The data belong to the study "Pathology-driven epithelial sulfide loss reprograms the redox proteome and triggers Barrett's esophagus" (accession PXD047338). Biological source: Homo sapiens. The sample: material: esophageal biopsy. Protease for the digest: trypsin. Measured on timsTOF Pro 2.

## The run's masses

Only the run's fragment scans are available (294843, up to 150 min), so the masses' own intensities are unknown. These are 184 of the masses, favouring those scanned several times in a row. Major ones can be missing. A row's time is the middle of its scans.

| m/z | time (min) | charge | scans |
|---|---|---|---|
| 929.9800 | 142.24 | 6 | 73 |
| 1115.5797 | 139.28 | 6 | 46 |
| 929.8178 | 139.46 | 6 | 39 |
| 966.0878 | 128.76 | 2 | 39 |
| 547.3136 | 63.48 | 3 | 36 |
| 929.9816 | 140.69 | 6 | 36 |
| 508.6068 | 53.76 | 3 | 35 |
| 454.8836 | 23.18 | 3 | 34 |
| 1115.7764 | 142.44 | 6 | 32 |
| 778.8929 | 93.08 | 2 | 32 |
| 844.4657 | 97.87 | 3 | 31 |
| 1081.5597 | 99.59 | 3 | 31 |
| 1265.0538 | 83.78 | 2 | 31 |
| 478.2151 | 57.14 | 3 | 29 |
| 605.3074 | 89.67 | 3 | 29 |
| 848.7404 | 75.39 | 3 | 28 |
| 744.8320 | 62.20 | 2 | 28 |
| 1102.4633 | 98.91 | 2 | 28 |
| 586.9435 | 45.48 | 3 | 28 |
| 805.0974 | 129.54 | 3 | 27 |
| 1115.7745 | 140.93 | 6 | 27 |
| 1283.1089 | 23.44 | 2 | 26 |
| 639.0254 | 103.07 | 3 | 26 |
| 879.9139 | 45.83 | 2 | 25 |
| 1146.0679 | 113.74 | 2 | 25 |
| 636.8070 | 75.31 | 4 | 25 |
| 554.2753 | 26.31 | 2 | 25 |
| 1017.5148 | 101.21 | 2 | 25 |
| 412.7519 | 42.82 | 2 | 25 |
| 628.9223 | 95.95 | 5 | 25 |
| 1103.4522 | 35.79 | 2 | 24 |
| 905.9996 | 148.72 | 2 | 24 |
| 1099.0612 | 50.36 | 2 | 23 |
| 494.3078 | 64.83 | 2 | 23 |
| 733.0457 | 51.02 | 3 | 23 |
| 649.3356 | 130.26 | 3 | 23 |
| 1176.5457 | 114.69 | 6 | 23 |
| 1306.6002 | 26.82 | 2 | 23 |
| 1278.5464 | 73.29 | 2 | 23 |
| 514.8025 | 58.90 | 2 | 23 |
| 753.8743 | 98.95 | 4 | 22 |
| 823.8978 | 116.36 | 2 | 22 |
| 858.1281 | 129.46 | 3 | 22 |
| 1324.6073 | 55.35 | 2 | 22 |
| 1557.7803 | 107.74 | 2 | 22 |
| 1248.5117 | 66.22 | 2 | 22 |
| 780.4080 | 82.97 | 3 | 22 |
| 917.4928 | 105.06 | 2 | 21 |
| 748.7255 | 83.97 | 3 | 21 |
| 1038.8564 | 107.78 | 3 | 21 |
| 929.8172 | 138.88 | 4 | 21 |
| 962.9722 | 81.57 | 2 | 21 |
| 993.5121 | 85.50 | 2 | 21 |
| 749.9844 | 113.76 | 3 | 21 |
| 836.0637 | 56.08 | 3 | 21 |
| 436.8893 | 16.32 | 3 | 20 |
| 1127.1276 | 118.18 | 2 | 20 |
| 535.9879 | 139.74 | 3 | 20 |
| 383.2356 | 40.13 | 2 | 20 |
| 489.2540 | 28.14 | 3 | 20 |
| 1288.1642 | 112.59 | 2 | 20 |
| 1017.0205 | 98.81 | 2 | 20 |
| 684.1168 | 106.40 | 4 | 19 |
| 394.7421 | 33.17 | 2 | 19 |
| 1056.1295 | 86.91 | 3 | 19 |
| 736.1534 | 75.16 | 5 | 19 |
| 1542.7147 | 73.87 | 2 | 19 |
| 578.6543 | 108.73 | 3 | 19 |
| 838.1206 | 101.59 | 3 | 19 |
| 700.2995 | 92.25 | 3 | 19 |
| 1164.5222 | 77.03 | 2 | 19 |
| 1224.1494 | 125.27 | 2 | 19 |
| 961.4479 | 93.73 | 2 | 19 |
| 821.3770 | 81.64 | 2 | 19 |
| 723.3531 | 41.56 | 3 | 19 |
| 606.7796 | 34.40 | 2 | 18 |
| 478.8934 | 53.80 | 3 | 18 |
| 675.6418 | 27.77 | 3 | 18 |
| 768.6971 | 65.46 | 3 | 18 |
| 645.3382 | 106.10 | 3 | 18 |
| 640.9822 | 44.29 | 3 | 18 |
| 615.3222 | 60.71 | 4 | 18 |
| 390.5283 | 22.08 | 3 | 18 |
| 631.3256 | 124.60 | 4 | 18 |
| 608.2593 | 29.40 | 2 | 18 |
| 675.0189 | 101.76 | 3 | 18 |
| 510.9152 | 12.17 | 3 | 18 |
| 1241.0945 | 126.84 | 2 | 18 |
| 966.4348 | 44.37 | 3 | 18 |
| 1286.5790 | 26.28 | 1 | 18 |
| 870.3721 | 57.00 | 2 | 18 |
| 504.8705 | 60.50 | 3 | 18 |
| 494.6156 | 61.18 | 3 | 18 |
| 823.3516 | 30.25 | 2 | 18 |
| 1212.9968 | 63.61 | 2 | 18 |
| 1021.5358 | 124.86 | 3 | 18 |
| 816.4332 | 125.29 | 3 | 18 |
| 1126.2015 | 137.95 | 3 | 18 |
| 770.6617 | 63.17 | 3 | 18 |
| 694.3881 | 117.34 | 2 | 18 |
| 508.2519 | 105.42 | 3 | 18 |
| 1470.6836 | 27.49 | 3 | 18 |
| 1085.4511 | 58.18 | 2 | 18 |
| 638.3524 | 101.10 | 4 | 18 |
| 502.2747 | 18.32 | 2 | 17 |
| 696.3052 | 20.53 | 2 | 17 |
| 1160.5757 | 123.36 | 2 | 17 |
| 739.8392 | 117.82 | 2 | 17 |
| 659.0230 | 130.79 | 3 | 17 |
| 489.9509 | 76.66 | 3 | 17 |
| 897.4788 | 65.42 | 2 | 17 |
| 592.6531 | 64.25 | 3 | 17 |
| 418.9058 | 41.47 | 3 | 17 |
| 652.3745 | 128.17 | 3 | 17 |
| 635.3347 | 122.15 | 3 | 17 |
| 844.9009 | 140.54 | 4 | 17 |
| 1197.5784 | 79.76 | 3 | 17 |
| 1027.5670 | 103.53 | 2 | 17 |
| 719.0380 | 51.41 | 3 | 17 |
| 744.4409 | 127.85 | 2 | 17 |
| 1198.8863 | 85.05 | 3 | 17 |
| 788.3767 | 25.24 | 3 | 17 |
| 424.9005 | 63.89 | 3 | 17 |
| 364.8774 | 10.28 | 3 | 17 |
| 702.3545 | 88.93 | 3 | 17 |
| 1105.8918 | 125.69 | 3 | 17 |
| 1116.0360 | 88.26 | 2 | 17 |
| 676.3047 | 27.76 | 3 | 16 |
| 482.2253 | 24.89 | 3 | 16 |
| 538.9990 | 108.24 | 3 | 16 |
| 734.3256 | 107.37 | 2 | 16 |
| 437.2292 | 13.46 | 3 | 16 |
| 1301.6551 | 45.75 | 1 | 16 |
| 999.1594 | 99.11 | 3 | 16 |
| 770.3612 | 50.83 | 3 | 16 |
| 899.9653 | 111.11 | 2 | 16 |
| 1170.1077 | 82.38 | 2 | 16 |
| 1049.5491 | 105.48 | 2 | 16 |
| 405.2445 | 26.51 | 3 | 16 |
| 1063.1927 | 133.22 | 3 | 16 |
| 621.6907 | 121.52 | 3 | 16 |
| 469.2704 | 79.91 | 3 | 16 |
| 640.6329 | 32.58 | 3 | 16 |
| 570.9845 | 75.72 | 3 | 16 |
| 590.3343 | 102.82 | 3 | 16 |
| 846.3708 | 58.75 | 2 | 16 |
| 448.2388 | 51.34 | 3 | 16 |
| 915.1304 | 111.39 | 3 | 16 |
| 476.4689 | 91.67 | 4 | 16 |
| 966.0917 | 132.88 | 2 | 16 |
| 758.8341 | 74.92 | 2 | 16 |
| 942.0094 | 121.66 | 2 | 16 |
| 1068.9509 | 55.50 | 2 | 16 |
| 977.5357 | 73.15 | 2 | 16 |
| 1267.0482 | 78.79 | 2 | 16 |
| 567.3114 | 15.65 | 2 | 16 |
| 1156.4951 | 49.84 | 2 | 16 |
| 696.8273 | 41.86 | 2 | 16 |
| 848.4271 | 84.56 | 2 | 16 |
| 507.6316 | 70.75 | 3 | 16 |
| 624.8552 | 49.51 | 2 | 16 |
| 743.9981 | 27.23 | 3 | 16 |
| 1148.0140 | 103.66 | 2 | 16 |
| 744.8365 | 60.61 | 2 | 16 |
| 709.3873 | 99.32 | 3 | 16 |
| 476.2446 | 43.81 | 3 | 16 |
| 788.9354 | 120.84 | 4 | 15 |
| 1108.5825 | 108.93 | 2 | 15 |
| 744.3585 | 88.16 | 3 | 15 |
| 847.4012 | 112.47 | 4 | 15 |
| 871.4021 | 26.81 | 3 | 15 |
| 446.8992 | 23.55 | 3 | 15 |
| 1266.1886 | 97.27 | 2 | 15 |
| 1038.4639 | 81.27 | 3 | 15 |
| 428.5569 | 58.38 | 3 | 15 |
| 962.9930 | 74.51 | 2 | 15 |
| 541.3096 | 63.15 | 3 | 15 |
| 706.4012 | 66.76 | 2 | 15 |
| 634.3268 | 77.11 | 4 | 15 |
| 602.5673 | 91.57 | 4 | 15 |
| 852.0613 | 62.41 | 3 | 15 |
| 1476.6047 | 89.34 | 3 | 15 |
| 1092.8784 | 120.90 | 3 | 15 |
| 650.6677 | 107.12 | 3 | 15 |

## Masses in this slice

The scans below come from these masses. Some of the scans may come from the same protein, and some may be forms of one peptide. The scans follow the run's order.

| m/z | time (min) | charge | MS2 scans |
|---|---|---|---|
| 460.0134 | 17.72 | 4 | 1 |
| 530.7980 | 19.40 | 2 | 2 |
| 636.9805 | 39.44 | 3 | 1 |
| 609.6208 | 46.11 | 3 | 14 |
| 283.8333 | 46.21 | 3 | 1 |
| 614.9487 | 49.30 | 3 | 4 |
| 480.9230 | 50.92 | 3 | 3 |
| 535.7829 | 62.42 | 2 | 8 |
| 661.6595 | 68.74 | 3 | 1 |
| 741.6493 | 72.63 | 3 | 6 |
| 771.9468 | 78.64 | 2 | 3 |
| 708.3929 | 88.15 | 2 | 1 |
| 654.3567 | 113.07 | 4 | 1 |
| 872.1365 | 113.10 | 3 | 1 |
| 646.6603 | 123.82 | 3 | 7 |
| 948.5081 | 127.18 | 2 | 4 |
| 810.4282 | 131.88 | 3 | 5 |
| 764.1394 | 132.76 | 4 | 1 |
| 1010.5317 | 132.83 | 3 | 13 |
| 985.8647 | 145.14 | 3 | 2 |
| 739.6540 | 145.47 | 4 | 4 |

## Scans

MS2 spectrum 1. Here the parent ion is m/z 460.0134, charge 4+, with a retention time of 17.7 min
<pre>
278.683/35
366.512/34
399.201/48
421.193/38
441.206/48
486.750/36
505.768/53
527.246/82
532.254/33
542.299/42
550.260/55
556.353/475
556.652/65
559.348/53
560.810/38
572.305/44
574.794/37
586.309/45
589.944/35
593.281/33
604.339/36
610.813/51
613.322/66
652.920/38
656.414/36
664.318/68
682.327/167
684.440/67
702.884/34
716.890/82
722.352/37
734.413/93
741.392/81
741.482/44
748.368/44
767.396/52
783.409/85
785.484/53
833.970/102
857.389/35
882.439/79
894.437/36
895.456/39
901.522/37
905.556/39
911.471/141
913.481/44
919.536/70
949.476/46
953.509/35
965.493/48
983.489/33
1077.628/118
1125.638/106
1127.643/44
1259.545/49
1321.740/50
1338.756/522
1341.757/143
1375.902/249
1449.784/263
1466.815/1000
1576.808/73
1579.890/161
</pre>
Possible sequences:
#1 VASIQGRPQDTKPGVKR (99%)
Fragment matches:
<pre>
278.683/35 y5 2+
366.512/34 ?
399.201/48 ?
421.193/38 ?
441.206/48 ?
486.750/36 ?
505.768/53 ?
527.246/82 ?
532.254/33 ?
542.299/42 ?
550.260/55 ?
556.353/475 y5
556.652/65 ?
559.348/53 ?
560.810/38 ?
572.305/44 ?
574.794/37 ?
586.309/45 ?
589.944/35 ?
593.281/33 ?
604.339/36 ?
610.813/51 ?
613.322/66 ?
652.920/38 ?
656.414/36 ?
664.318/68 ?
682.327/167 ?
684.440/67 y6
702.884/34 ?
716.890/82 ?
722.352/37 ?
734.413/93 ?
741.392/81 ?
741.482/44 ?
748.368/44 ?
767.396/52 ?
783.409/85 ?
785.484/53 y7
833.970/102 y15 2+
857.389/35 ?
882.439/79 ?
894.437/36 ?
895.456/39 ?
901.522/37 ?
905.556/39 ?
911.471/141 ?
913.481/44 ?
919.536/70 ?
949.476/46 ?
953.509/35 ?
965.493/48 ?
983.489/33 ?
1077.628/118 ?
1125.638/106 y10
1127.643/44 ?
1259.545/49 ?
1321.740/50 y12-NH3
1338.756/522 y12
1341.757/143 ?
1375.902/249 ?
1449.784/263 y13-NH3
1466.815/1000 y13
1576.808/73 ?
1579.890/161 y14
</pre>

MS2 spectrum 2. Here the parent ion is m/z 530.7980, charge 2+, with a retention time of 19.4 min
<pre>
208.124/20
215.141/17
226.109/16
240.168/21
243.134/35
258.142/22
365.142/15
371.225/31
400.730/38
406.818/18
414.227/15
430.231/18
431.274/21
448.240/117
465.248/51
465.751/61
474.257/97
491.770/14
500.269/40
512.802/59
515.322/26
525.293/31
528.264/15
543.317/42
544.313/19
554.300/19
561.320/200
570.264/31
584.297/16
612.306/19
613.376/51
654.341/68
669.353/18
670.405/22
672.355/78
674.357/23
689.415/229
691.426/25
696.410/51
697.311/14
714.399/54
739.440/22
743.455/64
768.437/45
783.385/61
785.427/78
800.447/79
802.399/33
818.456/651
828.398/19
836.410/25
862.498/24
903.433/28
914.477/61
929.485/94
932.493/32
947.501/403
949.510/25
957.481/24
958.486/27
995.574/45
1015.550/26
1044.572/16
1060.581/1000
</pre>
Possible sequences:
#1 LEEKLTAEK (99%)
Fragment matches:
<pre>
208.124/20 ?
215.141/17 a2
226.109/16 ?
240.168/21 ?
243.134/35 b2
258.142/22 y2-H2O
365.142/15 ?
371.225/31 int. EKL
400.730/38 y7-H2O 2+
406.818/18 ?
414.227/15 ?
430.231/18 y4-H2O
431.274/21 ?
448.240/117 y4
465.248/51 y8-H2O 2+
465.751/61 ?
474.257/97 y8 2+
491.770/14 ?
500.269/40 b4
512.802/59 ?
515.322/26 ?
525.293/31 ?
528.264/15 ?
543.317/42 y5-H2O
544.313/19 ?
554.300/19 ?
561.320/200 y5
570.264/31 ?
584.297/16 ?
612.306/19 ?
613.376/51 ?
654.341/68 ?
669.353/18 ?
670.405/22 ?
672.355/78 ?
674.357/23 ?
689.415/229 y6
691.426/25 ?
696.410/51 ?
697.311/14 ?
714.399/54 b6
739.440/22 ?
743.455/64 ?
768.437/45 ?
783.385/61 ?
785.427/78 b7
800.447/79 y7-H2O
802.399/33 ?
818.456/651 y7
828.398/19 ?
836.410/25 ?
862.498/24 ?
903.433/28 ?
914.477/61 b8
929.485/94 y8-H2O
932.493/32 ?
947.501/403 y8
949.510/25 ?
957.481/24 ?
958.486/27 ?
995.574/45 ?
1015.550/26 ?
1044.572/16 ?
1060.581/1000 prec
</pre>

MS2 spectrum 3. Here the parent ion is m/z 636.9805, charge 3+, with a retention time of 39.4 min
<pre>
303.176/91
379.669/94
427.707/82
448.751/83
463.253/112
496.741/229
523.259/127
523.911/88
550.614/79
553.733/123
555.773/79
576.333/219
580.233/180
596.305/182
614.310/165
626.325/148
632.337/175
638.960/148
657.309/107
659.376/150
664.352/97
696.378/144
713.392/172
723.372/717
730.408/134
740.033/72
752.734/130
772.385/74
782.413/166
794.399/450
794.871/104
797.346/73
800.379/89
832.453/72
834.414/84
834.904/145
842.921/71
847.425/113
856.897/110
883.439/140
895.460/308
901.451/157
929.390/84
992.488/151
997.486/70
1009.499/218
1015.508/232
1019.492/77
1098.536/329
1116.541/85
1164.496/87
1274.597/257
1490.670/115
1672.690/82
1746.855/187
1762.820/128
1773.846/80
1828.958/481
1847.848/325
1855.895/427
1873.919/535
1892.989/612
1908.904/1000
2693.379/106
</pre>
Possible sequences:
#1 TVTHRTNSGGGDGPHISSK picked at isotope +1 (45%)
#2 something else (55%)
Fragment matches:
<pre>
303.176/91 ?
379.669/94 ?
427.707/82 ?
448.751/83 ?
463.253/112 ?
496.741/229 ?
523.259/127 ?
523.911/88 ?
550.614/79 ?
553.733/123 ?
555.773/79 ?
576.333/219 ?
580.233/180 ?
596.305/182 ?
614.310/165 ?
626.325/148 ?
632.337/175 ?
638.960/148 ?
657.309/107 y14 2+
659.376/150 ?
664.352/97 ?
696.378/144 b6
713.392/172 ?
723.372/717 ?
730.408/134 ?
740.033/72 ?
752.734/130 ?
772.385/74 ?
782.413/166 ?
794.399/450 b16 2+
794.871/104 y16-H2O 2+
797.346/73 ?
800.379/89 ?
832.453/72 ?
834.414/84 ?
834.904/145 ?
842.921/71 ?
847.425/113 ?
856.897/110 ?
883.439/140 ?
895.460/308 ?
901.451/157 ?
929.390/84 ?
992.488/151 ?
997.486/70 ?
1009.499/218 ?
1015.508/232 ?
1019.492/77 ?
1098.536/329 y12
1116.541/85 ?
1164.496/87 ?
1274.597/257 ?
1490.670/115 ?
1672.690/82 ?
1746.855/187 ?
1762.820/128 ?
1773.846/80 ?
1828.958/481 ?
1847.848/325 ?
1855.895/427 ?
1873.919/535 ?
1892.989/612 ?
1908.904/1000 ?
2693.379/106 ?
</pre>

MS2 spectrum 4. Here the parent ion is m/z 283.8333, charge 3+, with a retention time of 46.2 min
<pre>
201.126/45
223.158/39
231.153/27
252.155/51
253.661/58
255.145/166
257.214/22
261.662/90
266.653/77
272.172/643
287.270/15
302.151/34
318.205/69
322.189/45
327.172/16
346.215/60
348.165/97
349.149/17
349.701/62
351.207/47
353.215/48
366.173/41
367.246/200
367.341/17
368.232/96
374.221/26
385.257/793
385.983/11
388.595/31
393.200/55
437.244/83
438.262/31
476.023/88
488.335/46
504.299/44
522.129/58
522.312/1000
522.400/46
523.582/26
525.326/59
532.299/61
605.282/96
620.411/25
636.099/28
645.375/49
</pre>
Possible sequences:
#1 VDLHLPR (99%)
Fragment matches:
<pre>
201.126/45 ?
223.158/39 ?
231.153/27 ?
252.155/51 ?
253.661/58 ?
255.145/166 y2-NH3
257.214/22 ?
261.662/90 y4 2+
266.653/77 ?
272.172/643 y2
287.270/15 ?
302.151/34 ?
318.205/69 y5 2+
322.189/45 ?
327.172/16 ?
346.215/60 ?
348.165/97 ?
349.149/17 ?
349.701/62 ?
351.207/47 ?
353.215/48 ?
366.173/41 ?
367.246/200 y3-H2O
367.341/17 ?
368.232/96 y3-NH3
374.221/26 ?
385.257/793 y3
385.983/11 ?
388.595/31 ?
393.200/55 ?
437.244/83 ?
438.262/31 ?
476.023/88 ?
488.335/46 ?
504.299/44 ?
522.129/58 ?
522.312/1000 y4
522.400/46 ?
523.582/26 ?
525.326/59 ?
532.299/61 ?
605.282/96 ?
620.411/25 ?
636.099/28 ?
645.375/49 ?
</pre>

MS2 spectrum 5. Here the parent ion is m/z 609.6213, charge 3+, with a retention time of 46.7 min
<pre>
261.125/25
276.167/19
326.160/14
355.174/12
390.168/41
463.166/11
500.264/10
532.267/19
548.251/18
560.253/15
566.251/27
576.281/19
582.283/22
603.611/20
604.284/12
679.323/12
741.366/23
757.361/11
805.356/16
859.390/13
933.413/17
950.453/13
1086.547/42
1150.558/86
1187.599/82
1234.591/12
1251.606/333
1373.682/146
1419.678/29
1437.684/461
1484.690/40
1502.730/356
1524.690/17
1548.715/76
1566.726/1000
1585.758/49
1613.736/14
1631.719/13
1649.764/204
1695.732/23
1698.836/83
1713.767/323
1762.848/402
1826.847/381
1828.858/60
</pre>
Possible sequences:
#1 LM(+15.99)EWTSLQNM(+15.99)RETR (99%)
Fragment matches:
<pre>
261.125/25 b2
276.167/19 y2
326.160/14 ?
355.174/12 ?
390.168/41 b3
463.166/11 int. M(+15.99)EW
500.264/10 ?
532.267/19 y8 2+
548.251/18 ?
560.253/15 ?
566.251/27 ?
576.281/19 ?
582.283/22 ?
603.611/20 prec-H2O 3+
604.284/12 ?
679.323/12 ?
741.366/23 ?
757.361/11 ?
805.356/16 y6-NH3
859.390/13 b7-H2O
933.413/17 y7-NH3
950.453/13 ?
1086.547/42 ?
1150.558/86 y9
1187.599/82 ?
1234.591/12 ?
1251.606/333 y10
1373.682/146 y11-CH4SO
1419.678/29 y11-H2O
1437.684/461 y11
1484.690/40 ?
1502.730/356 y12-CH4SO
1524.690/17 ?
1548.715/76 y12-H2O
1566.726/1000 y12
1585.758/49 ?
1613.736/14 ?
1631.719/13 ?
1649.764/204 y13-CH4SO
1695.732/23 ?
1698.836/83 ?
1713.767/323 y13
1762.848/402 ?
1826.847/381 prec
1828.858/60 ?
</pre>

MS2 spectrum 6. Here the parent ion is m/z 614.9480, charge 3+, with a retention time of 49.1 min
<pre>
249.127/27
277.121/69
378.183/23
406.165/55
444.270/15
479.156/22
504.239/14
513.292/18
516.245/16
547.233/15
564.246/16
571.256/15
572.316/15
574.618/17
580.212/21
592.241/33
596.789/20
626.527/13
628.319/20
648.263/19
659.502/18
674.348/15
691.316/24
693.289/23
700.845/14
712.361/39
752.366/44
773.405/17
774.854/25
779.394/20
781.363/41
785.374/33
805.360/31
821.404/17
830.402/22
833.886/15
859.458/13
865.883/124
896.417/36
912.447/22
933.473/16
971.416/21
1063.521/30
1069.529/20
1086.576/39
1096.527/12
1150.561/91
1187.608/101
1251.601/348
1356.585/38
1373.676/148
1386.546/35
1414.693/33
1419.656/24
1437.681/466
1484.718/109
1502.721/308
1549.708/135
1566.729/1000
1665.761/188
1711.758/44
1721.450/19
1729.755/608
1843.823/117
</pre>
Possible sequences:
#1 LM(+31.99)EWTSLQNM(+15.99)RETR (40%)
#2 something else (60%)
Fragment matches:
<pre>
249.127/27 a2
277.121/69 b2
378.183/23 ?
406.165/55 b3
444.270/15 ?
479.156/22 int. M(+31.99)EW
504.239/14 ?
513.292/18 ?
516.245/16 ?
547.233/15 ?
564.246/16 a4
571.256/15 ?
572.316/15 ?
574.618/17 ?
580.212/21 ?
592.241/33 b4
596.789/20 ?
626.527/13 ?
628.319/20 ?
648.263/19 ?
659.502/18 ?
674.348/15 ?
691.316/24 y5-NH3
693.289/23 b5
700.845/14 ?
712.361/39 ?
752.366/44 ?
773.405/17 ?
774.854/25 y12-H2O 2+
779.394/20 ?
781.363/41 ?
785.374/33 ?
805.360/31 y6-NH3
821.404/17 ?
830.402/22 ?
833.886/15 ?
859.458/13 ?
865.883/124 ?
896.417/36 ?
912.447/22 ?
933.473/16 ?
971.416/21 ?
1063.521/30 y8
1069.529/20 ?
1086.576/39 ?
1096.527/12 ?
1150.561/91 y9
1187.608/101 y10-CH4SO
1251.601/348 y10
1356.585/38 ?
1373.676/148 ?
1386.546/35 ?
1414.693/33 ?
1419.656/24 ?
1437.681/466 y11
1484.718/109 ?
1502.721/308 y12-CH4SO
1549.708/135 ?
1566.729/1000 y12
1665.761/188 y13-CH4SO
1711.758/44 y13-H2O
1721.450/19 ?
1729.755/608 y13
1843.823/117 ?
</pre>

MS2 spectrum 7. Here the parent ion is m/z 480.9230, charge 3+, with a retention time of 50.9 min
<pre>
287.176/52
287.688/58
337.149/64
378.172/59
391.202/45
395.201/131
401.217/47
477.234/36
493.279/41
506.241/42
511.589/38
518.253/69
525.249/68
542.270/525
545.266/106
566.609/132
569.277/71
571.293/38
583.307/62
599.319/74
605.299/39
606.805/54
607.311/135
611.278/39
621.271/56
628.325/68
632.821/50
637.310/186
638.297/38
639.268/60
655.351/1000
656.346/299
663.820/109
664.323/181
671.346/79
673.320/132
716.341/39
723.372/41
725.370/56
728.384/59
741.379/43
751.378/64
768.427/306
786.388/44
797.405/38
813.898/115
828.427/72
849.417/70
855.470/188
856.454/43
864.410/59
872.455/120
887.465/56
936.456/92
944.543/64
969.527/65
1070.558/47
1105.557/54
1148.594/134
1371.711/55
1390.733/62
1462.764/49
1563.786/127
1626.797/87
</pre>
Possible sequences:
#1 QNKTNSILFYGR (99%)
Fragment matches:
<pre>
287.176/52 ?
287.688/58 ?
337.149/64 ?
378.172/59 y3-NH3
391.202/45 ?
395.201/131 y3
401.217/47 ?
477.234/36 ?
493.279/41 ?
506.241/42 ?
511.589/38 ?
518.253/69 ?
525.249/68 y4-NH3
542.270/525 y4
545.266/106 ?
566.609/132 ?
569.277/71 ?
571.293/38 ?
583.307/62 ?
599.319/74 ?
605.299/39 ?
606.805/54 ?
607.311/135 ?
611.278/39 ?
621.271/56 ?
628.325/68 ?
632.821/50 ?
637.310/186 ?
638.297/38 ?
639.268/60 ?
655.351/1000 y5
656.346/299 ?
663.820/109 ?
664.323/181 ?
671.346/79 ?
673.320/132 b6
716.341/39 ?
723.372/41 ?
725.370/56 ?
728.384/59 ?
741.379/43 ?
751.378/64 ?
768.427/306 y6
786.388/44 ?
797.405/38 ?
813.898/115 ?
828.427/72 ?
849.417/70 ?
855.470/188 y7
856.454/43 ?
864.410/59 ?
872.455/120 ?
887.465/56 ?
936.456/92 ?
944.543/64 ?
969.527/65 ?
1070.558/47 y9
1105.557/54 ?
1148.594/134 ?
1371.711/55 ?
1390.733/62 ?
1462.764/49 ?
1563.786/127 ?
1626.797/87 ?
</pre>

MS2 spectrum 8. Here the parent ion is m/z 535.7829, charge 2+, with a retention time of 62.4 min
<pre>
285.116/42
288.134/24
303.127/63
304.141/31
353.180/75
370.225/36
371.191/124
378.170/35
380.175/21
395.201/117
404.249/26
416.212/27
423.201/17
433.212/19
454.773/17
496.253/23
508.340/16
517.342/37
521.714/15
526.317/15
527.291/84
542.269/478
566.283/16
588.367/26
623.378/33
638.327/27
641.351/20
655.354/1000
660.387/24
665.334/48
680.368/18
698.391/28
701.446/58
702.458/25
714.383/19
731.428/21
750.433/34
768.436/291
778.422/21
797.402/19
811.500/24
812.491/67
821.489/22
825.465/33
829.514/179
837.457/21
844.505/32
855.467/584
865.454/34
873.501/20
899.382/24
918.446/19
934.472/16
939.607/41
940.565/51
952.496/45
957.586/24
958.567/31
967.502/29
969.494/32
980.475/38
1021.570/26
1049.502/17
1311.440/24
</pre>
Against scan 7, the neutral mass is about 370.20 Da lighter. Shared peaks include scan 7's y3, y4, y5, y6 and y7. Shifted by that mass: scan 7's b6 to 303.127 (b3 here).
Possible sequences:
#1 TNSILFYGR (99%)
Fragment matches:
<pre>
285.116/42 b3-H2O
288.134/24 ?
303.127/63 b3
304.141/31 ?
353.180/75 ?
370.225/36 ?
371.191/124 ?
378.170/35 ?
380.175/21 ?
395.201/117 y3
404.249/26 ?
416.212/27 b4
423.201/17 ?
433.212/19 ?
454.773/17 ?
496.253/23 ?
508.340/16 ?
517.342/37 ?
521.714/15 ?
526.317/15 ?
527.291/84 ?
542.269/478 y4
566.283/16 ?
588.367/26 ?
623.378/33 ?
638.327/27 y5-NH3
641.351/20 ?
655.354/1000 y5
660.387/24 ?
665.334/48 ?
680.368/18 ?
698.391/28 ?
701.446/58 ?
702.458/25 ?
714.383/19 ?
731.428/21 ?
750.433/34 ?
768.436/291 y6
778.422/21 ?
797.402/19 ?
811.500/24 ?
812.491/67 ?
821.489/22 ?
825.465/33 ?
829.514/179 ?
837.457/21 y7-H2O
844.505/32 ?
855.467/584 y7
865.454/34 ?
873.501/20 ?
899.382/24 ?
918.446/19 ?
934.472/16 ?
939.607/41 ?
940.565/51 ?
952.496/45 ?
957.586/24 ?
958.567/31 ?
967.502/29 ?
969.494/32 ?
980.475/38 ?
1021.570/26 ?
1049.502/17 ?
1311.440/24 ?
</pre>

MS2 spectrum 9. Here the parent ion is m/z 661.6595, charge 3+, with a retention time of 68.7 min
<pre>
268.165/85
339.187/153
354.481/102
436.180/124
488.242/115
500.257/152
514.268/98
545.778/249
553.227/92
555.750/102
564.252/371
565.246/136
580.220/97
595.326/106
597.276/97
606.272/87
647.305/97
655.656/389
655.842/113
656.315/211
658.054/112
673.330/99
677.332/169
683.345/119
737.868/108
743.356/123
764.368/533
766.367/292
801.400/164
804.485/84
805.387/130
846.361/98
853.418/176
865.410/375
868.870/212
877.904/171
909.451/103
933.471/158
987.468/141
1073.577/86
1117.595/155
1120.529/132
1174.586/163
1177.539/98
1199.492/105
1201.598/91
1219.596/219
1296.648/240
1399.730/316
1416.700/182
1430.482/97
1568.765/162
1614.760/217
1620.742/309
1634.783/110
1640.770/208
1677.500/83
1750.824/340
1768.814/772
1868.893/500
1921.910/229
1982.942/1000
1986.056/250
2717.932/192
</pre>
Possible sequences:
#1 LTAEKLM(+15.99)EWTSLQNM(+15.99)R (90%)
Fragment matches:
<pre>
268.165/85 b3-H2O
339.187/153 ?
354.481/102 ?
436.180/124 ?
488.242/115 ?
500.257/152 y4-CH4SO
514.268/98 ?
545.778/249 ?
553.227/92 ?
555.750/102 ?
564.252/371 y4
565.246/136 ?
580.220/97 ?
595.326/106 ?
597.276/97 ?
606.272/87 ?
647.305/97 ?
655.656/389 prec-H2O 3+
655.842/113 ?
656.315/211 ?
658.054/112 ?
673.330/99 ?
677.332/169 y5
683.345/119 ?
737.868/108 ?
743.356/123 ?
764.368/533 y6
766.367/292 ?
801.400/164 ?
804.485/84 ?
805.387/130 ?
846.361/98 ?
853.418/176 ?
865.410/375 y7
868.870/212 ?
877.904/171 ?
909.451/103 ?
933.471/158 ?
987.468/141 ?
1073.577/86 ?
1117.595/155 ?
1120.529/132 ?
1174.586/163 ?
1177.539/98 ?
1199.492/105 ?
1201.598/91 b10-H2O
1219.596/219 b10
1296.648/240 ?
1399.730/316 ?
1416.700/182 ?
1430.482/97 ?
1568.765/162 y12
1614.760/217 ?
1620.742/309 ?
1634.783/110 ?
1640.770/208 ?
1677.500/83 ?
1750.824/340 y14-H2O
1768.814/772 y14
1868.893/500 ?
1921.910/229 ?
1982.942/1000 prec
1986.056/250 ?
2717.932/192 ?
</pre>

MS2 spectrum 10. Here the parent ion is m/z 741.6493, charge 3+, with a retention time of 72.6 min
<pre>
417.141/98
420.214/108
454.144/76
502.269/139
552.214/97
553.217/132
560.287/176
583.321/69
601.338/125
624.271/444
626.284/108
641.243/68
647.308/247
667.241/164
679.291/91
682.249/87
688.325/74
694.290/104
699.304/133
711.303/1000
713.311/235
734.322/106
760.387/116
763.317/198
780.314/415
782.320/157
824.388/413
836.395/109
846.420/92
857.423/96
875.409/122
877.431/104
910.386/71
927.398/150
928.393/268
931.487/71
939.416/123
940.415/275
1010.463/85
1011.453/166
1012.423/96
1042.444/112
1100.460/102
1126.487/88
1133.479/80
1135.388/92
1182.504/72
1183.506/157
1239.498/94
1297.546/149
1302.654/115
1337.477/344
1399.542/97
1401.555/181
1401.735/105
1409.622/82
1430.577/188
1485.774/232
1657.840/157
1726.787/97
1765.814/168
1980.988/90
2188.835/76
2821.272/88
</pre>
Possible sequences:
#1 TMGM(+31.99)VDIFNGDADLSGM(+15.99)TGSR (55%)
#2 TM(+31.99)GMVDIFNGDADLSGM(+15.99)TGSR (35%)
#3 something else (10%)
Fragment matches, assuming the first:
<pre>
417.141/98 ?
420.214/108 y4
454.144/76 ?
502.269/139 ?
552.214/97 b5
553.217/132 ?
560.287/176 ?
583.321/69 ?
601.338/125 ?
624.271/444 y6
626.284/108 ?
641.243/68 ?
647.308/247 y7-CH4SO
667.241/164 b6
679.291/91 ?
682.249/87 ?
688.325/74 ?
694.290/104 y7-NH3
699.304/133 ?
711.303/1000 y7
713.311/235 y14-H2O 2+
734.322/106 ?
760.387/116 y8-CH4SO
763.317/198 ?
780.314/415 b7
782.320/157 ?
824.388/413 y8
836.395/109 ?
846.420/92 ?
857.423/96 ?
875.409/122 ?
877.431/104 ?
910.386/71 ?
927.398/150 b8
928.393/268 ?
931.487/71 ?
939.416/123 y9
940.415/275 ?
1010.463/85 y10
1011.453/166 ?
1012.423/96 ?
1042.444/112 ?
1100.460/102 ?
1126.487/88 ?
1133.479/80 ?
1135.388/92 ?
1182.504/72 y12
1183.506/157 ?
1239.498/94 ?
1297.546/149 ?
1302.654/115 ?
1337.477/344 ?
1399.542/97 b13
1401.555/181 ?
1401.735/105 ?
1409.622/82 ?
1430.577/188 ?
1485.774/232 ?
1657.840/157 ?
1726.787/97 ?
1765.814/168 ?
1980.988/90 ?
2188.835/76 ?
2821.272/88 ?
</pre>

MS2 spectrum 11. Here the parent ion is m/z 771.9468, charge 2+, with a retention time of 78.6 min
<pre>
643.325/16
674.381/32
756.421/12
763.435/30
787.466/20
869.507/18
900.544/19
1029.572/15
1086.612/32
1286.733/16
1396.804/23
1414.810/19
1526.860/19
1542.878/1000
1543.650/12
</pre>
Possible sequences:
#1 KQSLGELIGTLNAAK (99%)
Fragment matches:
<pre>
643.325/16 ?
674.381/32 y7
756.421/12 b7
763.435/30 prec-NH3 2+
787.466/20 y8
869.507/18 b8
900.544/19 y9
1029.572/15 ?
1086.612/32 y11
1286.733/16 y13
1396.804/23 ?
1414.810/19 y14
1526.860/19 ?
1542.878/1000 prec
1543.650/12 ?
</pre>

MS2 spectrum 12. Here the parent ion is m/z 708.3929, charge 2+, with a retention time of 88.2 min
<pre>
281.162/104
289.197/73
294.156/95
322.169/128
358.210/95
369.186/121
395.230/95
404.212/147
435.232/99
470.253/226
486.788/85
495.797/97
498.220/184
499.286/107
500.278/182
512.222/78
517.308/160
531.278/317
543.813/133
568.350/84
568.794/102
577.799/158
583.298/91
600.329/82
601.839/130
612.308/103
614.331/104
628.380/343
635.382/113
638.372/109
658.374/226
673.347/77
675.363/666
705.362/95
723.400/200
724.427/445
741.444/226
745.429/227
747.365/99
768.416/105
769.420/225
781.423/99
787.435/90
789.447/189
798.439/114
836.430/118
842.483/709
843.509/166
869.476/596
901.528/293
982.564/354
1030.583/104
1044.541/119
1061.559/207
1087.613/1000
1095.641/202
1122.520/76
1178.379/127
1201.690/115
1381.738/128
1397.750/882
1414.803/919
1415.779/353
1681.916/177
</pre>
Possible sequences:
#1 QSLGELIGTLN(+0.98)AAK (90%)
Fragment matches:
<pre>
281.162/104 ?
289.197/73 ?
294.156/95 ?
322.169/128 ?
358.210/95 ?
369.186/121 ?
395.230/95 ?
404.212/147 y4
435.232/99 ?
470.253/226 ?
486.788/85 ?
495.797/97 ?
498.220/184 b5-NH3
499.286/107 ?
500.278/182 y5-NH3
512.222/78 ?
517.308/160 y5
531.278/317 ?
543.813/133 ?
568.350/84 ?
568.794/102 ?
577.799/158 ?
583.298/91 ?
600.329/82 y6-H2O
601.839/130 ?
612.308/103 ?
614.331/104 ?
628.380/343 ?
635.382/113 ?
638.372/109 ?
658.374/226 ?
673.347/77 ?
675.363/666 y7
705.362/95 ?
723.400/200 b7-H2O
724.427/445 ?
741.444/226 ?
745.429/227 ?
747.365/99 ?
768.416/105 ?
769.420/225 ?
781.423/99 b8-NH3
787.435/90 ?
789.447/189 ?
798.439/114 b8
836.430/118 ?
842.483/709 ?
843.509/166 ?
869.476/596 ?
901.528/293 y9
982.564/354 ?
1030.583/104 y10
1044.541/119 ?
1061.559/207 ?
1087.613/1000 y11
1095.641/202 ?
1122.520/76 ?
1178.379/127 ?
1201.690/115 ?
1381.738/128 ?
1397.750/882 ?
1414.803/919 ?
1415.779/353 prec
1681.916/177 ?
</pre>

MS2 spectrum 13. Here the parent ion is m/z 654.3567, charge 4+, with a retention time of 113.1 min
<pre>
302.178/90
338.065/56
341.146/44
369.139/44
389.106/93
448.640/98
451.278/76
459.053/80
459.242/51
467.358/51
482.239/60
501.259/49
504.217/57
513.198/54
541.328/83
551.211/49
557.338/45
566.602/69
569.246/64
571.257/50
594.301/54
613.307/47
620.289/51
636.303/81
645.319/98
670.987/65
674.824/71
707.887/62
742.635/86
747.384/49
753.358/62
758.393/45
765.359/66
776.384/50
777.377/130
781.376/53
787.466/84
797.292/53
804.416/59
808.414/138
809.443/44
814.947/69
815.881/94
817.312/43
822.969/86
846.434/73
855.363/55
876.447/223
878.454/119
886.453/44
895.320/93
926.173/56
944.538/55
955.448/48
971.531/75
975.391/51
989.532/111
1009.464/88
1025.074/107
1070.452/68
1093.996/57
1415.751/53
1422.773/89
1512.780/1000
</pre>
Possible sequences:
#1 GKDLSM(+31.99)IVLLPNEIDGLQKLEEK (40%)
#2 something else (60%)
Fragment matches:
<pre>
302.178/90 ?
338.065/56 ?
341.146/44 int. PNE
369.139/44 ?
389.106/93 ?
448.640/98 ?
451.278/76 ?
459.053/80 ?
459.242/51 ?
467.358/51 ?
482.239/60 ?
501.259/49 b5
504.217/57 ?
513.198/54 ?
541.328/83 ?
551.211/49 ?
557.338/45 ?
566.602/69 ?
569.246/64 ?
571.257/50 ?
594.301/54 ?
613.307/47 ?
620.289/51 ?
636.303/81 ?
645.319/98 ?
670.987/65 ?
674.824/71 ?
707.887/62 ?
742.635/86 ?
747.384/49 ?
753.358/62 ?
758.393/45 ?
765.359/66 ?
776.384/50 ?
777.377/130 b7
781.376/53 ?
787.466/84 ?
797.292/53 ?
804.416/59 ?
808.414/138 ?
809.443/44 ?
814.947/69 ?
815.881/94 ?
817.312/43 ?
822.969/86 ?
846.434/73 ?
855.363/55 ?
876.447/223 b8
878.454/119 ?
886.453/44 ?
895.320/93 ?
926.173/56 ?
944.538/55 y8
955.448/48 ?
971.531/75 b9-H2O
975.391/51 ?
989.532/111 b9
1009.464/88 ?
1025.074/107 ?
1070.452/68 ?
1093.996/57 ?
1415.751/53 y12
1422.773/89 ?
1512.780/1000 y13
</pre>

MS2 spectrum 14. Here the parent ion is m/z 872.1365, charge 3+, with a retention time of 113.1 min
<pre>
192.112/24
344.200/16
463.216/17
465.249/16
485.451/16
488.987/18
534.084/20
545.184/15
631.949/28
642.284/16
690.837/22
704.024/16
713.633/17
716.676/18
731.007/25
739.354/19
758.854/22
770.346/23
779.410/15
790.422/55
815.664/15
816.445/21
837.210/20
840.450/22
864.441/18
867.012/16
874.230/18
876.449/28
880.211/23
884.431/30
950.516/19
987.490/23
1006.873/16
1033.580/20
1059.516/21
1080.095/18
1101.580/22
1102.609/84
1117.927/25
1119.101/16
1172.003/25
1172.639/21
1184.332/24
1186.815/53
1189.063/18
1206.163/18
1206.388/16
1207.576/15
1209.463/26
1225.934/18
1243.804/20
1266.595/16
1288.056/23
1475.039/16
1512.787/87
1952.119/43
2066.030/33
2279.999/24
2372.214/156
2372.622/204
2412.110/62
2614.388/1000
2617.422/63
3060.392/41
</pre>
Possible sequences:
#1 GKDLSM(+31.99)IVLLPNEIDGLQKLEEK (35%)
#2 something else (65%)
Fragment matches:
<pre>
192.112/24 ?
344.200/16 ?
463.216/17 ?
465.249/16 ?
485.451/16 ?
488.987/18 ?
534.084/20 ?
545.184/15 ?
631.949/28 ?
642.284/16 ?
690.837/22 ?
704.024/16 ?
713.633/17 ?
716.676/18 ?
731.007/25 ?
739.354/19 ?
758.854/22 ?
770.346/23 ?
779.410/15 ?
790.422/55 ?
815.664/15 ?
816.445/21 ?
837.210/20 ?
840.450/22 ?
864.441/18 b16 2+
867.012/16 ?
874.230/18 ?
876.449/28 b8
880.211/23 ?
884.431/30 ?
950.516/19 ?
987.490/23 ?
1006.873/16 ?
1033.580/20 ?
1059.516/21 ?
1080.095/18 ?
1101.580/22 ?
1102.609/84 b10
1117.927/25 ?
1119.101/16 ?
1172.003/25 ?
1172.639/21 y10
1184.332/24 ?
1186.815/53 ?
1189.063/18 ?
1206.163/18 ?
1206.388/16 ?
1207.576/15 ?
1209.463/26 ?
1225.934/18 ?
1243.804/20 ?
1266.595/16 ?
1288.056/23 ?
1475.039/16 ?
1512.787/87 y13
1952.119/43 ?
2066.030/33 ?
2279.999/24 ?
2372.214/156 ?
2372.622/204 ?
2412.110/62 ?
2614.388/1000 prec
2617.422/63 ?
3060.392/41 ?
</pre>

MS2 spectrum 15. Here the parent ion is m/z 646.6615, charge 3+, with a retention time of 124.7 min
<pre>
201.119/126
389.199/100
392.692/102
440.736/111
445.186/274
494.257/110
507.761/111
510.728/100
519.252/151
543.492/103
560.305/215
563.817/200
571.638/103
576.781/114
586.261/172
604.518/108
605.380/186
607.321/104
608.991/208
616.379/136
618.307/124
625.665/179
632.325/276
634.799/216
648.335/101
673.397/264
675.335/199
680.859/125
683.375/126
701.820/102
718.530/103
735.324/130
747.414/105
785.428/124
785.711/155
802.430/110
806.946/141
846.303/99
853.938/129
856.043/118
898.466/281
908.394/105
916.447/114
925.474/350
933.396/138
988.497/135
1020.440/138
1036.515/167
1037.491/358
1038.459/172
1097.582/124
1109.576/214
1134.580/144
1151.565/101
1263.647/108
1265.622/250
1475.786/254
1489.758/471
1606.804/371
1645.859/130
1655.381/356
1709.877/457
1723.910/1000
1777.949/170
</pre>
Possible sequences: no peptide assigned

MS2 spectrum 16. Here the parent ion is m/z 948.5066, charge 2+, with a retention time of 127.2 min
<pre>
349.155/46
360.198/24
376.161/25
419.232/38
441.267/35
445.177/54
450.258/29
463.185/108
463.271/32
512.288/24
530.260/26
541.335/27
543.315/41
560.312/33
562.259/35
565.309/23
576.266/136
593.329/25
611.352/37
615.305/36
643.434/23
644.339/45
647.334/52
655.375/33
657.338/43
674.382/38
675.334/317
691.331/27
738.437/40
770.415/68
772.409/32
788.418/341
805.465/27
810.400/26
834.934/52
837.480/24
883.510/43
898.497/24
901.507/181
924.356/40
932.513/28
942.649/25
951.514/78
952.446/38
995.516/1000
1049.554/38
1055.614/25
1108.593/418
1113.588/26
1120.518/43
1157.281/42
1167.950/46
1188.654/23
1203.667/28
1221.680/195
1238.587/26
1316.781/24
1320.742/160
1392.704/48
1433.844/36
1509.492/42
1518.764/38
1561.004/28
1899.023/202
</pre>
Possible sequences:
#1 DLSM(+15.99)IVLLPNEID(-18.01)GLQK (25%)
#2 DLSM(+15.99)IVLLPNE(-18.01)IDGLQK (10%)
#3 something else (65%)
Fragment matches, assuming the first:
<pre>
349.155/46 ?
360.198/24 ?
376.161/25 ?
419.232/38 ?
441.267/35 ?
445.177/54 b4-H2O
450.258/29 ?
463.185/108 b4
463.271/32 ?
512.288/24 ?
530.260/26 ?
541.335/27 ?
543.315/41 ?
560.312/33 ?
562.259/35 ?
565.309/23 ?
576.266/136 b5
593.329/25 ?
611.352/37 y11 2+
615.305/36 ?
643.434/23 ?
644.339/45 ?
647.334/52 ?
655.375/33 y6
657.338/43 b6-H2O
674.382/38 ?
675.334/317 b6
691.331/27 ?
738.437/40 ?
770.415/68 b7-H2O
772.409/32 ?
788.418/341 b7
805.465/27 ?
810.400/26 ?
834.934/52 ?
837.480/24 ?
883.510/43 b8-H2O
898.497/24 ?
901.507/181 b8
924.356/40 ?
932.513/28 ?
942.649/25 ?
951.514/78 ?
952.446/38 ?
995.516/1000 y9
1049.554/38 ?
1055.614/25 ?
1108.593/418 y10
1113.588/26 ?
1120.518/43 ?
1157.281/42 ?
1167.950/46 ?
1188.654/23 ?
1203.667/28 y11-H2O
1221.680/195 y11
1238.587/26 ?
1316.781/24 ?
1320.742/160 y12
1392.704/48 ?
1433.844/36 y13
1509.492/42 ?
1518.764/38 ?
1561.004/28 ?
1899.023/202 ?
</pre>

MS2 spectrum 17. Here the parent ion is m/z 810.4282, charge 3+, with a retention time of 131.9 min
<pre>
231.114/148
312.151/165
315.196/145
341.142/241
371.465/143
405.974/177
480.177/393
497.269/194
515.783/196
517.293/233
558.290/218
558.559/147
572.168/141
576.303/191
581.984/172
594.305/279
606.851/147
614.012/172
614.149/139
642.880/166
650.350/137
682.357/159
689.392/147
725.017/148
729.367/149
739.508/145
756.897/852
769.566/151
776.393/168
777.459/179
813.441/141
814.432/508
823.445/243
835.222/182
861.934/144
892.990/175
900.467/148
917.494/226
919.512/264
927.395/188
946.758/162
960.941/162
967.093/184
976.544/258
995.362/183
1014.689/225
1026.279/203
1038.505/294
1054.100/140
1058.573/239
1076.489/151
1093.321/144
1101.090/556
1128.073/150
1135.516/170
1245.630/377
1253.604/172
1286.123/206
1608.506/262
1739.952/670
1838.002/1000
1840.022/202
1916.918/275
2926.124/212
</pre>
Possible sequences: unassigned

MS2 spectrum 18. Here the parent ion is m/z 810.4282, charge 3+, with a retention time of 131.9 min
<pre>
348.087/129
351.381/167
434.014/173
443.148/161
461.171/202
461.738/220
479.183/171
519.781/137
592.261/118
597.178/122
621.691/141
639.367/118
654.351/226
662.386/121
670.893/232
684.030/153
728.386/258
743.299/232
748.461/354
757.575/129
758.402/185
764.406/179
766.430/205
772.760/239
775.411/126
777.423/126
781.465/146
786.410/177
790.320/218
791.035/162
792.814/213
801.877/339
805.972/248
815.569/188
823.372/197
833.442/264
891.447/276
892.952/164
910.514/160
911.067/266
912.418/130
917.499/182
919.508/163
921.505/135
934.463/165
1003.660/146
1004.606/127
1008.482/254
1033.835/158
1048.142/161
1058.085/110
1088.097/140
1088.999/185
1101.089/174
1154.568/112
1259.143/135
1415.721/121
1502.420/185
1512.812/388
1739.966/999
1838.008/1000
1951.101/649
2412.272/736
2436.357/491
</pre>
Possible sequences: none found

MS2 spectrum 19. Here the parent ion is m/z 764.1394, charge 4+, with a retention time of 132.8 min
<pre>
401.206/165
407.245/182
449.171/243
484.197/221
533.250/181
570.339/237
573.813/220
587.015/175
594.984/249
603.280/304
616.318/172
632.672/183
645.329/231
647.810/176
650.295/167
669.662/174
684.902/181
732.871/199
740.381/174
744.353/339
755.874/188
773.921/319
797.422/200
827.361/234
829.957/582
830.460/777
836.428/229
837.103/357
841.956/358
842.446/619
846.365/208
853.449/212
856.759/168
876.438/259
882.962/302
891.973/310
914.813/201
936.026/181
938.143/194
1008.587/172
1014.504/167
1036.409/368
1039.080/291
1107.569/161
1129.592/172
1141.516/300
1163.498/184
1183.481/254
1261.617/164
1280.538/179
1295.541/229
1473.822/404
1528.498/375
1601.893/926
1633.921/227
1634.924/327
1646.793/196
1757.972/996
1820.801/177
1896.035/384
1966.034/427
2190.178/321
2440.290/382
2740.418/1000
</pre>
Possible sequences:
#1 ELASQPDVDGFLVGGASLKPEFVDIINAK + an aluminium ion in place of three protons (+23.958 Da) (site open) (40%)
#2 something else (60%)
Fragment matches:
<pre>
401.206/165 b4
407.245/182 ?
449.171/243 ?
484.197/221 ?
533.250/181 ?
570.339/237 ?
573.813/220 ?
587.015/175 ?
594.984/249 ?
603.280/304 ?
616.318/172 ?
632.672/183 ?
645.329/231 ?
647.810/176 ?
650.295/167 ?
669.662/174 ?
684.902/181 y12-H2O 2+
732.871/199 ?
740.381/174 ?
744.353/339 ?
755.874/188 ?
773.921/319 ?
797.422/200 ?
827.361/234 ?
829.957/582 y16 2+
830.460/777 y16 2+ isotope
836.428/229 ?
837.103/357 ?
841.956/358 ?
842.446/619 y24 3+
846.365/208 b8-H2O
853.449/212 ?
856.759/168 ?
876.438/259 ?
882.962/302 ?
891.973/310 ?
914.813/201 ?
936.026/181 y18 2+
938.143/194 ?
1008.587/172 ?
1014.504/167 ?
1036.409/368 b10
1039.080/291 ?
1107.569/161 ?
1129.592/172 ?
1141.516/300 ?
1163.498/184 ?
1183.481/254 b11
1261.617/164 ?
1280.538/179 ?
1295.541/229 ?
1473.822/404 y13
1528.498/375 ?
1601.893/926 y15
1633.921/227 ?
1634.924/327 ?
1646.793/196 ?
1757.972/996 y17
1820.801/177 ?
1896.035/384 ?
1966.034/427 ?
2190.178/321 y21
2440.290/382 ?
2740.418/1000 y26
</pre>

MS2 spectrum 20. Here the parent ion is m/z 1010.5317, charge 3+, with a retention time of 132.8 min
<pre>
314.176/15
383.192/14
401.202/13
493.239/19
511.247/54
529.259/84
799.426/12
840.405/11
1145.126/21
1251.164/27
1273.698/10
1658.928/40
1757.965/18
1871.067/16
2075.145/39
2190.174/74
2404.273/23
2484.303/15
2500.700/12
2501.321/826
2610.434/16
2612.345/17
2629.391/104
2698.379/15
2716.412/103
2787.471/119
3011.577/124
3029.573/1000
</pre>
Possible sequences:
#1 ELASQPDVDGFLVGGASLKPEFVDIINAK (90%)
Fragment matches:
<pre>
314.176/15 b3
383.192/14 b4-H2O
401.202/13 b4
493.239/19 ?
511.247/54 b5-H2O
529.259/84 b5
799.426/12 ?
840.405/11 b8
1145.126/21 y22 2+
1251.164/27 y24 2+
1273.698/10 y11
1658.928/40 y16
1757.965/18 y17
1871.067/16 y18
2075.145/39 y20
2190.174/74 y21
2404.273/23 y23
2484.303/15 y24-NH3
2500.700/12 ?
2501.321/826 y24
2610.434/16 ?
2612.345/17 y25-NH3
2629.391/104 y25
2698.379/15 b26
2716.412/103 y26
2787.471/119 y27
3011.577/124 ?
3029.573/1000 prec
</pre>

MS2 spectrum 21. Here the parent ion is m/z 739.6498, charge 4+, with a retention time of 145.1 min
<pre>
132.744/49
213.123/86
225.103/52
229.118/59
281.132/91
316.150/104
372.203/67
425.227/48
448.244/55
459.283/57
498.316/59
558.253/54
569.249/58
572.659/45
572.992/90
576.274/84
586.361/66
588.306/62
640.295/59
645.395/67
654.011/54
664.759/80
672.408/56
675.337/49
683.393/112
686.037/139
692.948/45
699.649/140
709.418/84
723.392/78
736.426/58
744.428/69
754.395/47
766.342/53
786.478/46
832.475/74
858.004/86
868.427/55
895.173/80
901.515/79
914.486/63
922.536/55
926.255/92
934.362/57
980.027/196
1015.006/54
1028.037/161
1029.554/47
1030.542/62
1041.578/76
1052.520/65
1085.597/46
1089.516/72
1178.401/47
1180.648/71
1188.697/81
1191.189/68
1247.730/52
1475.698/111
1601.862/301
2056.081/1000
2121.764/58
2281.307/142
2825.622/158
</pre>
Possible sequences:
#1 DLSM(+15.99)IVLLPNEIDGLQKLEEKLTAEK (90%)
Fragment matches:
<pre>
132.744/49 ?
213.123/86 ?
225.103/52 ?
229.118/59 b2
281.132/91 ?
316.150/104 b3
372.203/67 ?
425.227/48 ?
448.244/55 y4
459.283/57 ?
498.316/59 ?
558.253/54 b5-H2O
569.249/58 ?
572.659/45 ?
572.992/90 ?
576.274/84 b5
586.361/66 ?
588.306/62 ?
640.295/59 ?
645.395/67 ?
654.011/54 ?
664.759/80 ?
672.408/56 ?
675.337/49 b6
683.393/112 ?
686.037/139 ?
692.948/45 ?
699.649/140 ?
709.418/84 ?
723.392/78 y19 3+
736.426/58 ?
744.428/69 ?
754.395/47 ?
766.342/53 ?
786.478/46 ?
832.475/74 ?
858.004/86 ?
868.427/55 ?
895.173/80 ?
901.515/79 b8
914.486/63 ?
922.536/55 ?
926.255/92 ?
934.362/57 ?
980.027/196 ?
1015.006/54 ?
1028.037/161 y18 2+
1029.554/47 ?
1030.542/62 ?
1041.578/76 ?
1052.520/65 ?
1085.597/46 ?
1089.516/72 ?
1178.401/47 ?
1180.648/71 ?
1188.697/81 y10
1191.189/68 ?
1247.730/52 ?
1475.698/111 ?
1601.862/301 y14
2056.081/1000 ?
2121.764/58 ?
2281.307/142 y20
2825.622/158 ?
</pre>

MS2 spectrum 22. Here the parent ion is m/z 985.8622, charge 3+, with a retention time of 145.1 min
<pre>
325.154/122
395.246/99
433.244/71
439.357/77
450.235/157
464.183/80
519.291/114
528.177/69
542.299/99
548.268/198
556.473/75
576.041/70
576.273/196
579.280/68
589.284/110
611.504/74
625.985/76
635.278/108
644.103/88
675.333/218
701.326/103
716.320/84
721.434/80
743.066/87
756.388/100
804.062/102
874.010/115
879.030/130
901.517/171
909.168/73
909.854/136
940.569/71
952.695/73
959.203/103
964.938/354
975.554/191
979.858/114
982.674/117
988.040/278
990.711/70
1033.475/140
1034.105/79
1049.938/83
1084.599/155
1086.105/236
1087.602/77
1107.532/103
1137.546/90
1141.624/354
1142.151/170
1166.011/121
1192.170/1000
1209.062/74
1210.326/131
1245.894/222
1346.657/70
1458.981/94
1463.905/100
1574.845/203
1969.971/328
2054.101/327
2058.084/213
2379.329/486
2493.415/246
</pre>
The same neutral mass as scan 21, in a different charge state and at about the same time. The peaks in common include that scan's b5, b6 and b8.
Possible sequences:
#1 DLSM(+15.99)IVLLPNEIDGLQKLEEKLTAEK (60%)
#2 something else (40%)
Fragment matches:
<pre>
325.154/122 ?
395.246/99 ?
433.244/71 ?
439.357/77 ?
450.235/157 ?
464.183/80 ?
519.291/114 ?
528.177/69 ?
542.299/99 ?
548.268/198 ?
556.473/75 ?
576.041/70 ?
576.273/196 b5
579.280/68 ?
589.284/110 ?
611.504/74 ?
625.985/76 ?
635.278/108 ?
644.103/88 ?
675.333/218 b6
701.326/103 ?
716.320/84 ?
721.434/80 ?
743.066/87 ?
756.388/100 ?
804.062/102 ?
874.010/115 ?
879.030/130 ?
901.517/171 b8
909.168/73 ?
909.854/136 ?
940.569/71 ?
952.695/73 ?
959.203/103 ?
964.938/354 ?
975.554/191 ?
979.858/114 prec-H2O 3+
982.674/117 ?
988.040/278 ?
990.711/70 ?
1033.475/140 ?
1034.105/79 ?
1049.938/83 ?
1084.599/155 y19 2+
1086.105/236 ?
1087.602/77 ?
1107.532/103 ?
1137.546/90 ?
1141.624/354 ?
1142.151/170 ?
1166.011/121 ?
1192.170/1000 ?
1209.062/74 ?
1210.326/131 ?
1245.894/222 ?
1346.657/70 ?
1458.981/94 ?
1463.905/100 ?
1574.845/203 ?
1969.971/328 ?
2054.101/327 ?
2058.084/213 ?
2379.329/486 ?
2493.415/246 y22
</pre>

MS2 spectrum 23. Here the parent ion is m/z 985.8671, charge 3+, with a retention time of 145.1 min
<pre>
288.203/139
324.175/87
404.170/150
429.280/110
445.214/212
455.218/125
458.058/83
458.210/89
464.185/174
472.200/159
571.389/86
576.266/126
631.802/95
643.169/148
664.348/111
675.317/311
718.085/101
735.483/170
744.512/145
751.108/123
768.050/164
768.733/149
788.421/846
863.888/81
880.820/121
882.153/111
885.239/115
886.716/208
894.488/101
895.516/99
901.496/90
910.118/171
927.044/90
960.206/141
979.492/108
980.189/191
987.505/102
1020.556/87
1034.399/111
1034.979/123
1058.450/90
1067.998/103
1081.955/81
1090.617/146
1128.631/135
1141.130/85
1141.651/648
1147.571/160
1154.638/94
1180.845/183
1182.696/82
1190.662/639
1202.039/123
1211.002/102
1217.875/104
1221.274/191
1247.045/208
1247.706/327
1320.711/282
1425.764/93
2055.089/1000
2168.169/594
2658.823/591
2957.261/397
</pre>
Possible sequences:
#1 DLSM(+15.99)IVLLPNEIDGLQKLEEKLTAEK (60%)
#2 something else (40%)
Fragment matches:
<pre>
288.203/139 ?
324.175/87 ?
404.170/150 ?
429.280/110 ?
445.214/212 ?
455.218/125 ?
458.058/83 ?
458.210/89 ?
464.185/174 ?
472.200/159 int. NEID
571.389/86 ?
576.266/126 b5
631.802/95 ?
643.169/148 ?
664.348/111 ?
675.317/311 ?
718.085/101 ?
735.483/170 ?
744.512/145 ?
751.108/123 ?
768.050/164 ?
768.733/149 ?
788.421/846 b7
863.888/81 ?
880.820/121 y23 3+
882.153/111 ?
885.239/115 ?
886.716/208 ?
894.488/101 ?
895.516/99 ?
901.496/90 b8
910.118/171 ?
927.044/90 ?
960.206/141 ?
979.492/108 ?
980.189/191 prec-NH3 3+
987.505/102 ?
1020.556/87 ?
1034.399/111 ?
1034.979/123 ?
1058.450/90 ?
1067.998/103 ?
1081.955/81 ?
1090.617/146 ?
1128.631/135 ?
1141.130/85 y20 2+
1141.651/648 ?
1147.571/160 ?
1154.638/94 ?
1180.845/183 ?
1182.696/82 ?
1190.662/639 y21 2+
1202.039/123 ?
1211.002/102 ?
1217.875/104 ?
1221.274/191 ?
1247.045/208 ?
1247.706/327 ?
1320.711/282 y23 2+
1425.764/93 ?
2055.089/1000 y18
2168.169/594 y19
2658.823/591 ?
2957.261/397 ?
</pre>

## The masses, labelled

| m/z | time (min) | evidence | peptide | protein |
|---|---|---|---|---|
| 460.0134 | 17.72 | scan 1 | VASIQGRPQDTKPGVKR | RBM33 |
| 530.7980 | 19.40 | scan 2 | LEEKLTAEK | SERPINB3 (or a close relative) |
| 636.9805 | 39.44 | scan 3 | TVTHRTNSGGGDGPHISSK picked at isotope +1 (only a guess) | RBM33, if the peptide is right |
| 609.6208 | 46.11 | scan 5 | LM(+15.99)EWTSLQNM(+15.99)RETR | SERPINB3 |
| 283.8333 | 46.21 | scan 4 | VDLHLPR | SERPINB3 (or a close relative) |
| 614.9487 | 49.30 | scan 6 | LM(+31.99)EWTSLQNM(+15.99)RETR (only a guess) | SERPINB3, if the peptide is right |
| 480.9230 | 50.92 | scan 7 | QNKTNSILFYGR | SERPINB3 (or a close relative) |
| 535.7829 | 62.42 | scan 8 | TNSILFYGR | SERPINB3 (or a close relative) |
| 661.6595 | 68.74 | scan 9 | LTAEKLM(+15.99)EWTSLQNM(+15.99)R | SERPINB3 (or a close relative) |
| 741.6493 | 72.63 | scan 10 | TMGM(+31.99)VDIFNGDADLSGM(+15.99)TGSR (site uncertain) | SERPINB3 |
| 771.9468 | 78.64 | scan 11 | KQSLGELIGTLNAAK | TPI1 |
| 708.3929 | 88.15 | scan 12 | QSLGELIGTLN(+0.98)AAK | TPI1 |
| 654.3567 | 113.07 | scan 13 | GKDLSM(+31.99)IVLLPNEIDGLQKLEEK (only a guess) | SERPINB3 (or a close relative), if the peptide is right |
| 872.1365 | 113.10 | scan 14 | GKDLSM(+31.99)IVLLPNEIDGLQKLEEK (only a guess) | SERPINB3 (or a close relative), if the peptide is right |
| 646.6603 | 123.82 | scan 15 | unassigned | - |
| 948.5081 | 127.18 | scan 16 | DLSM(+15.99)IVLLPNEID(-18.01)GLQK (only a guess) | SERPINB3 (or a close relative), if the peptide is right |
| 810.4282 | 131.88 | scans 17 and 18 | unassigned | - |
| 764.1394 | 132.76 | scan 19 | ELASQPDVDGFLVGGASLKPEFVDIINAK, carrying an aluminium ion in place of three protons (+23.958 Da) at an undetermined site (only a guess) | TPI1, if the peptide is right |
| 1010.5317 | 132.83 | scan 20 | ELASQPDVDGFLVGGASLKPEFVDIINAK | TPI1 |
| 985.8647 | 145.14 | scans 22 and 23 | DLSM(+15.99)IVLLPNEIDGLQKLEEKLTAEK (uncertain) | SERPINB3 (or a close relative), if the peptide is right |
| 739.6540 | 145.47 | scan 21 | DLSM(+15.99)IVLLPNEIDGLQKLEEKLTAEK | SERPINB3 (or a close relative) |

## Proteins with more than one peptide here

- Scans 2, 4, 5, 7, 8, 9, 10 and 21: 8 peptides of Serpin B3 (SERPINB3, P29508). These scans cover residues 240-286, 301-321 and 375-386 of its 390 residues. 6 of the peptides could also come from a close relative. Scans 6, 13, 14, 16, 22 and 23 may belong here too.
- Scans 11, 12 and 20: 3 peptides of Triosephosphate isomerase (TPI1, P60174). These scans cover residues 19-33 and 220-248 of its 249 residues. Scan 19 may belong here too.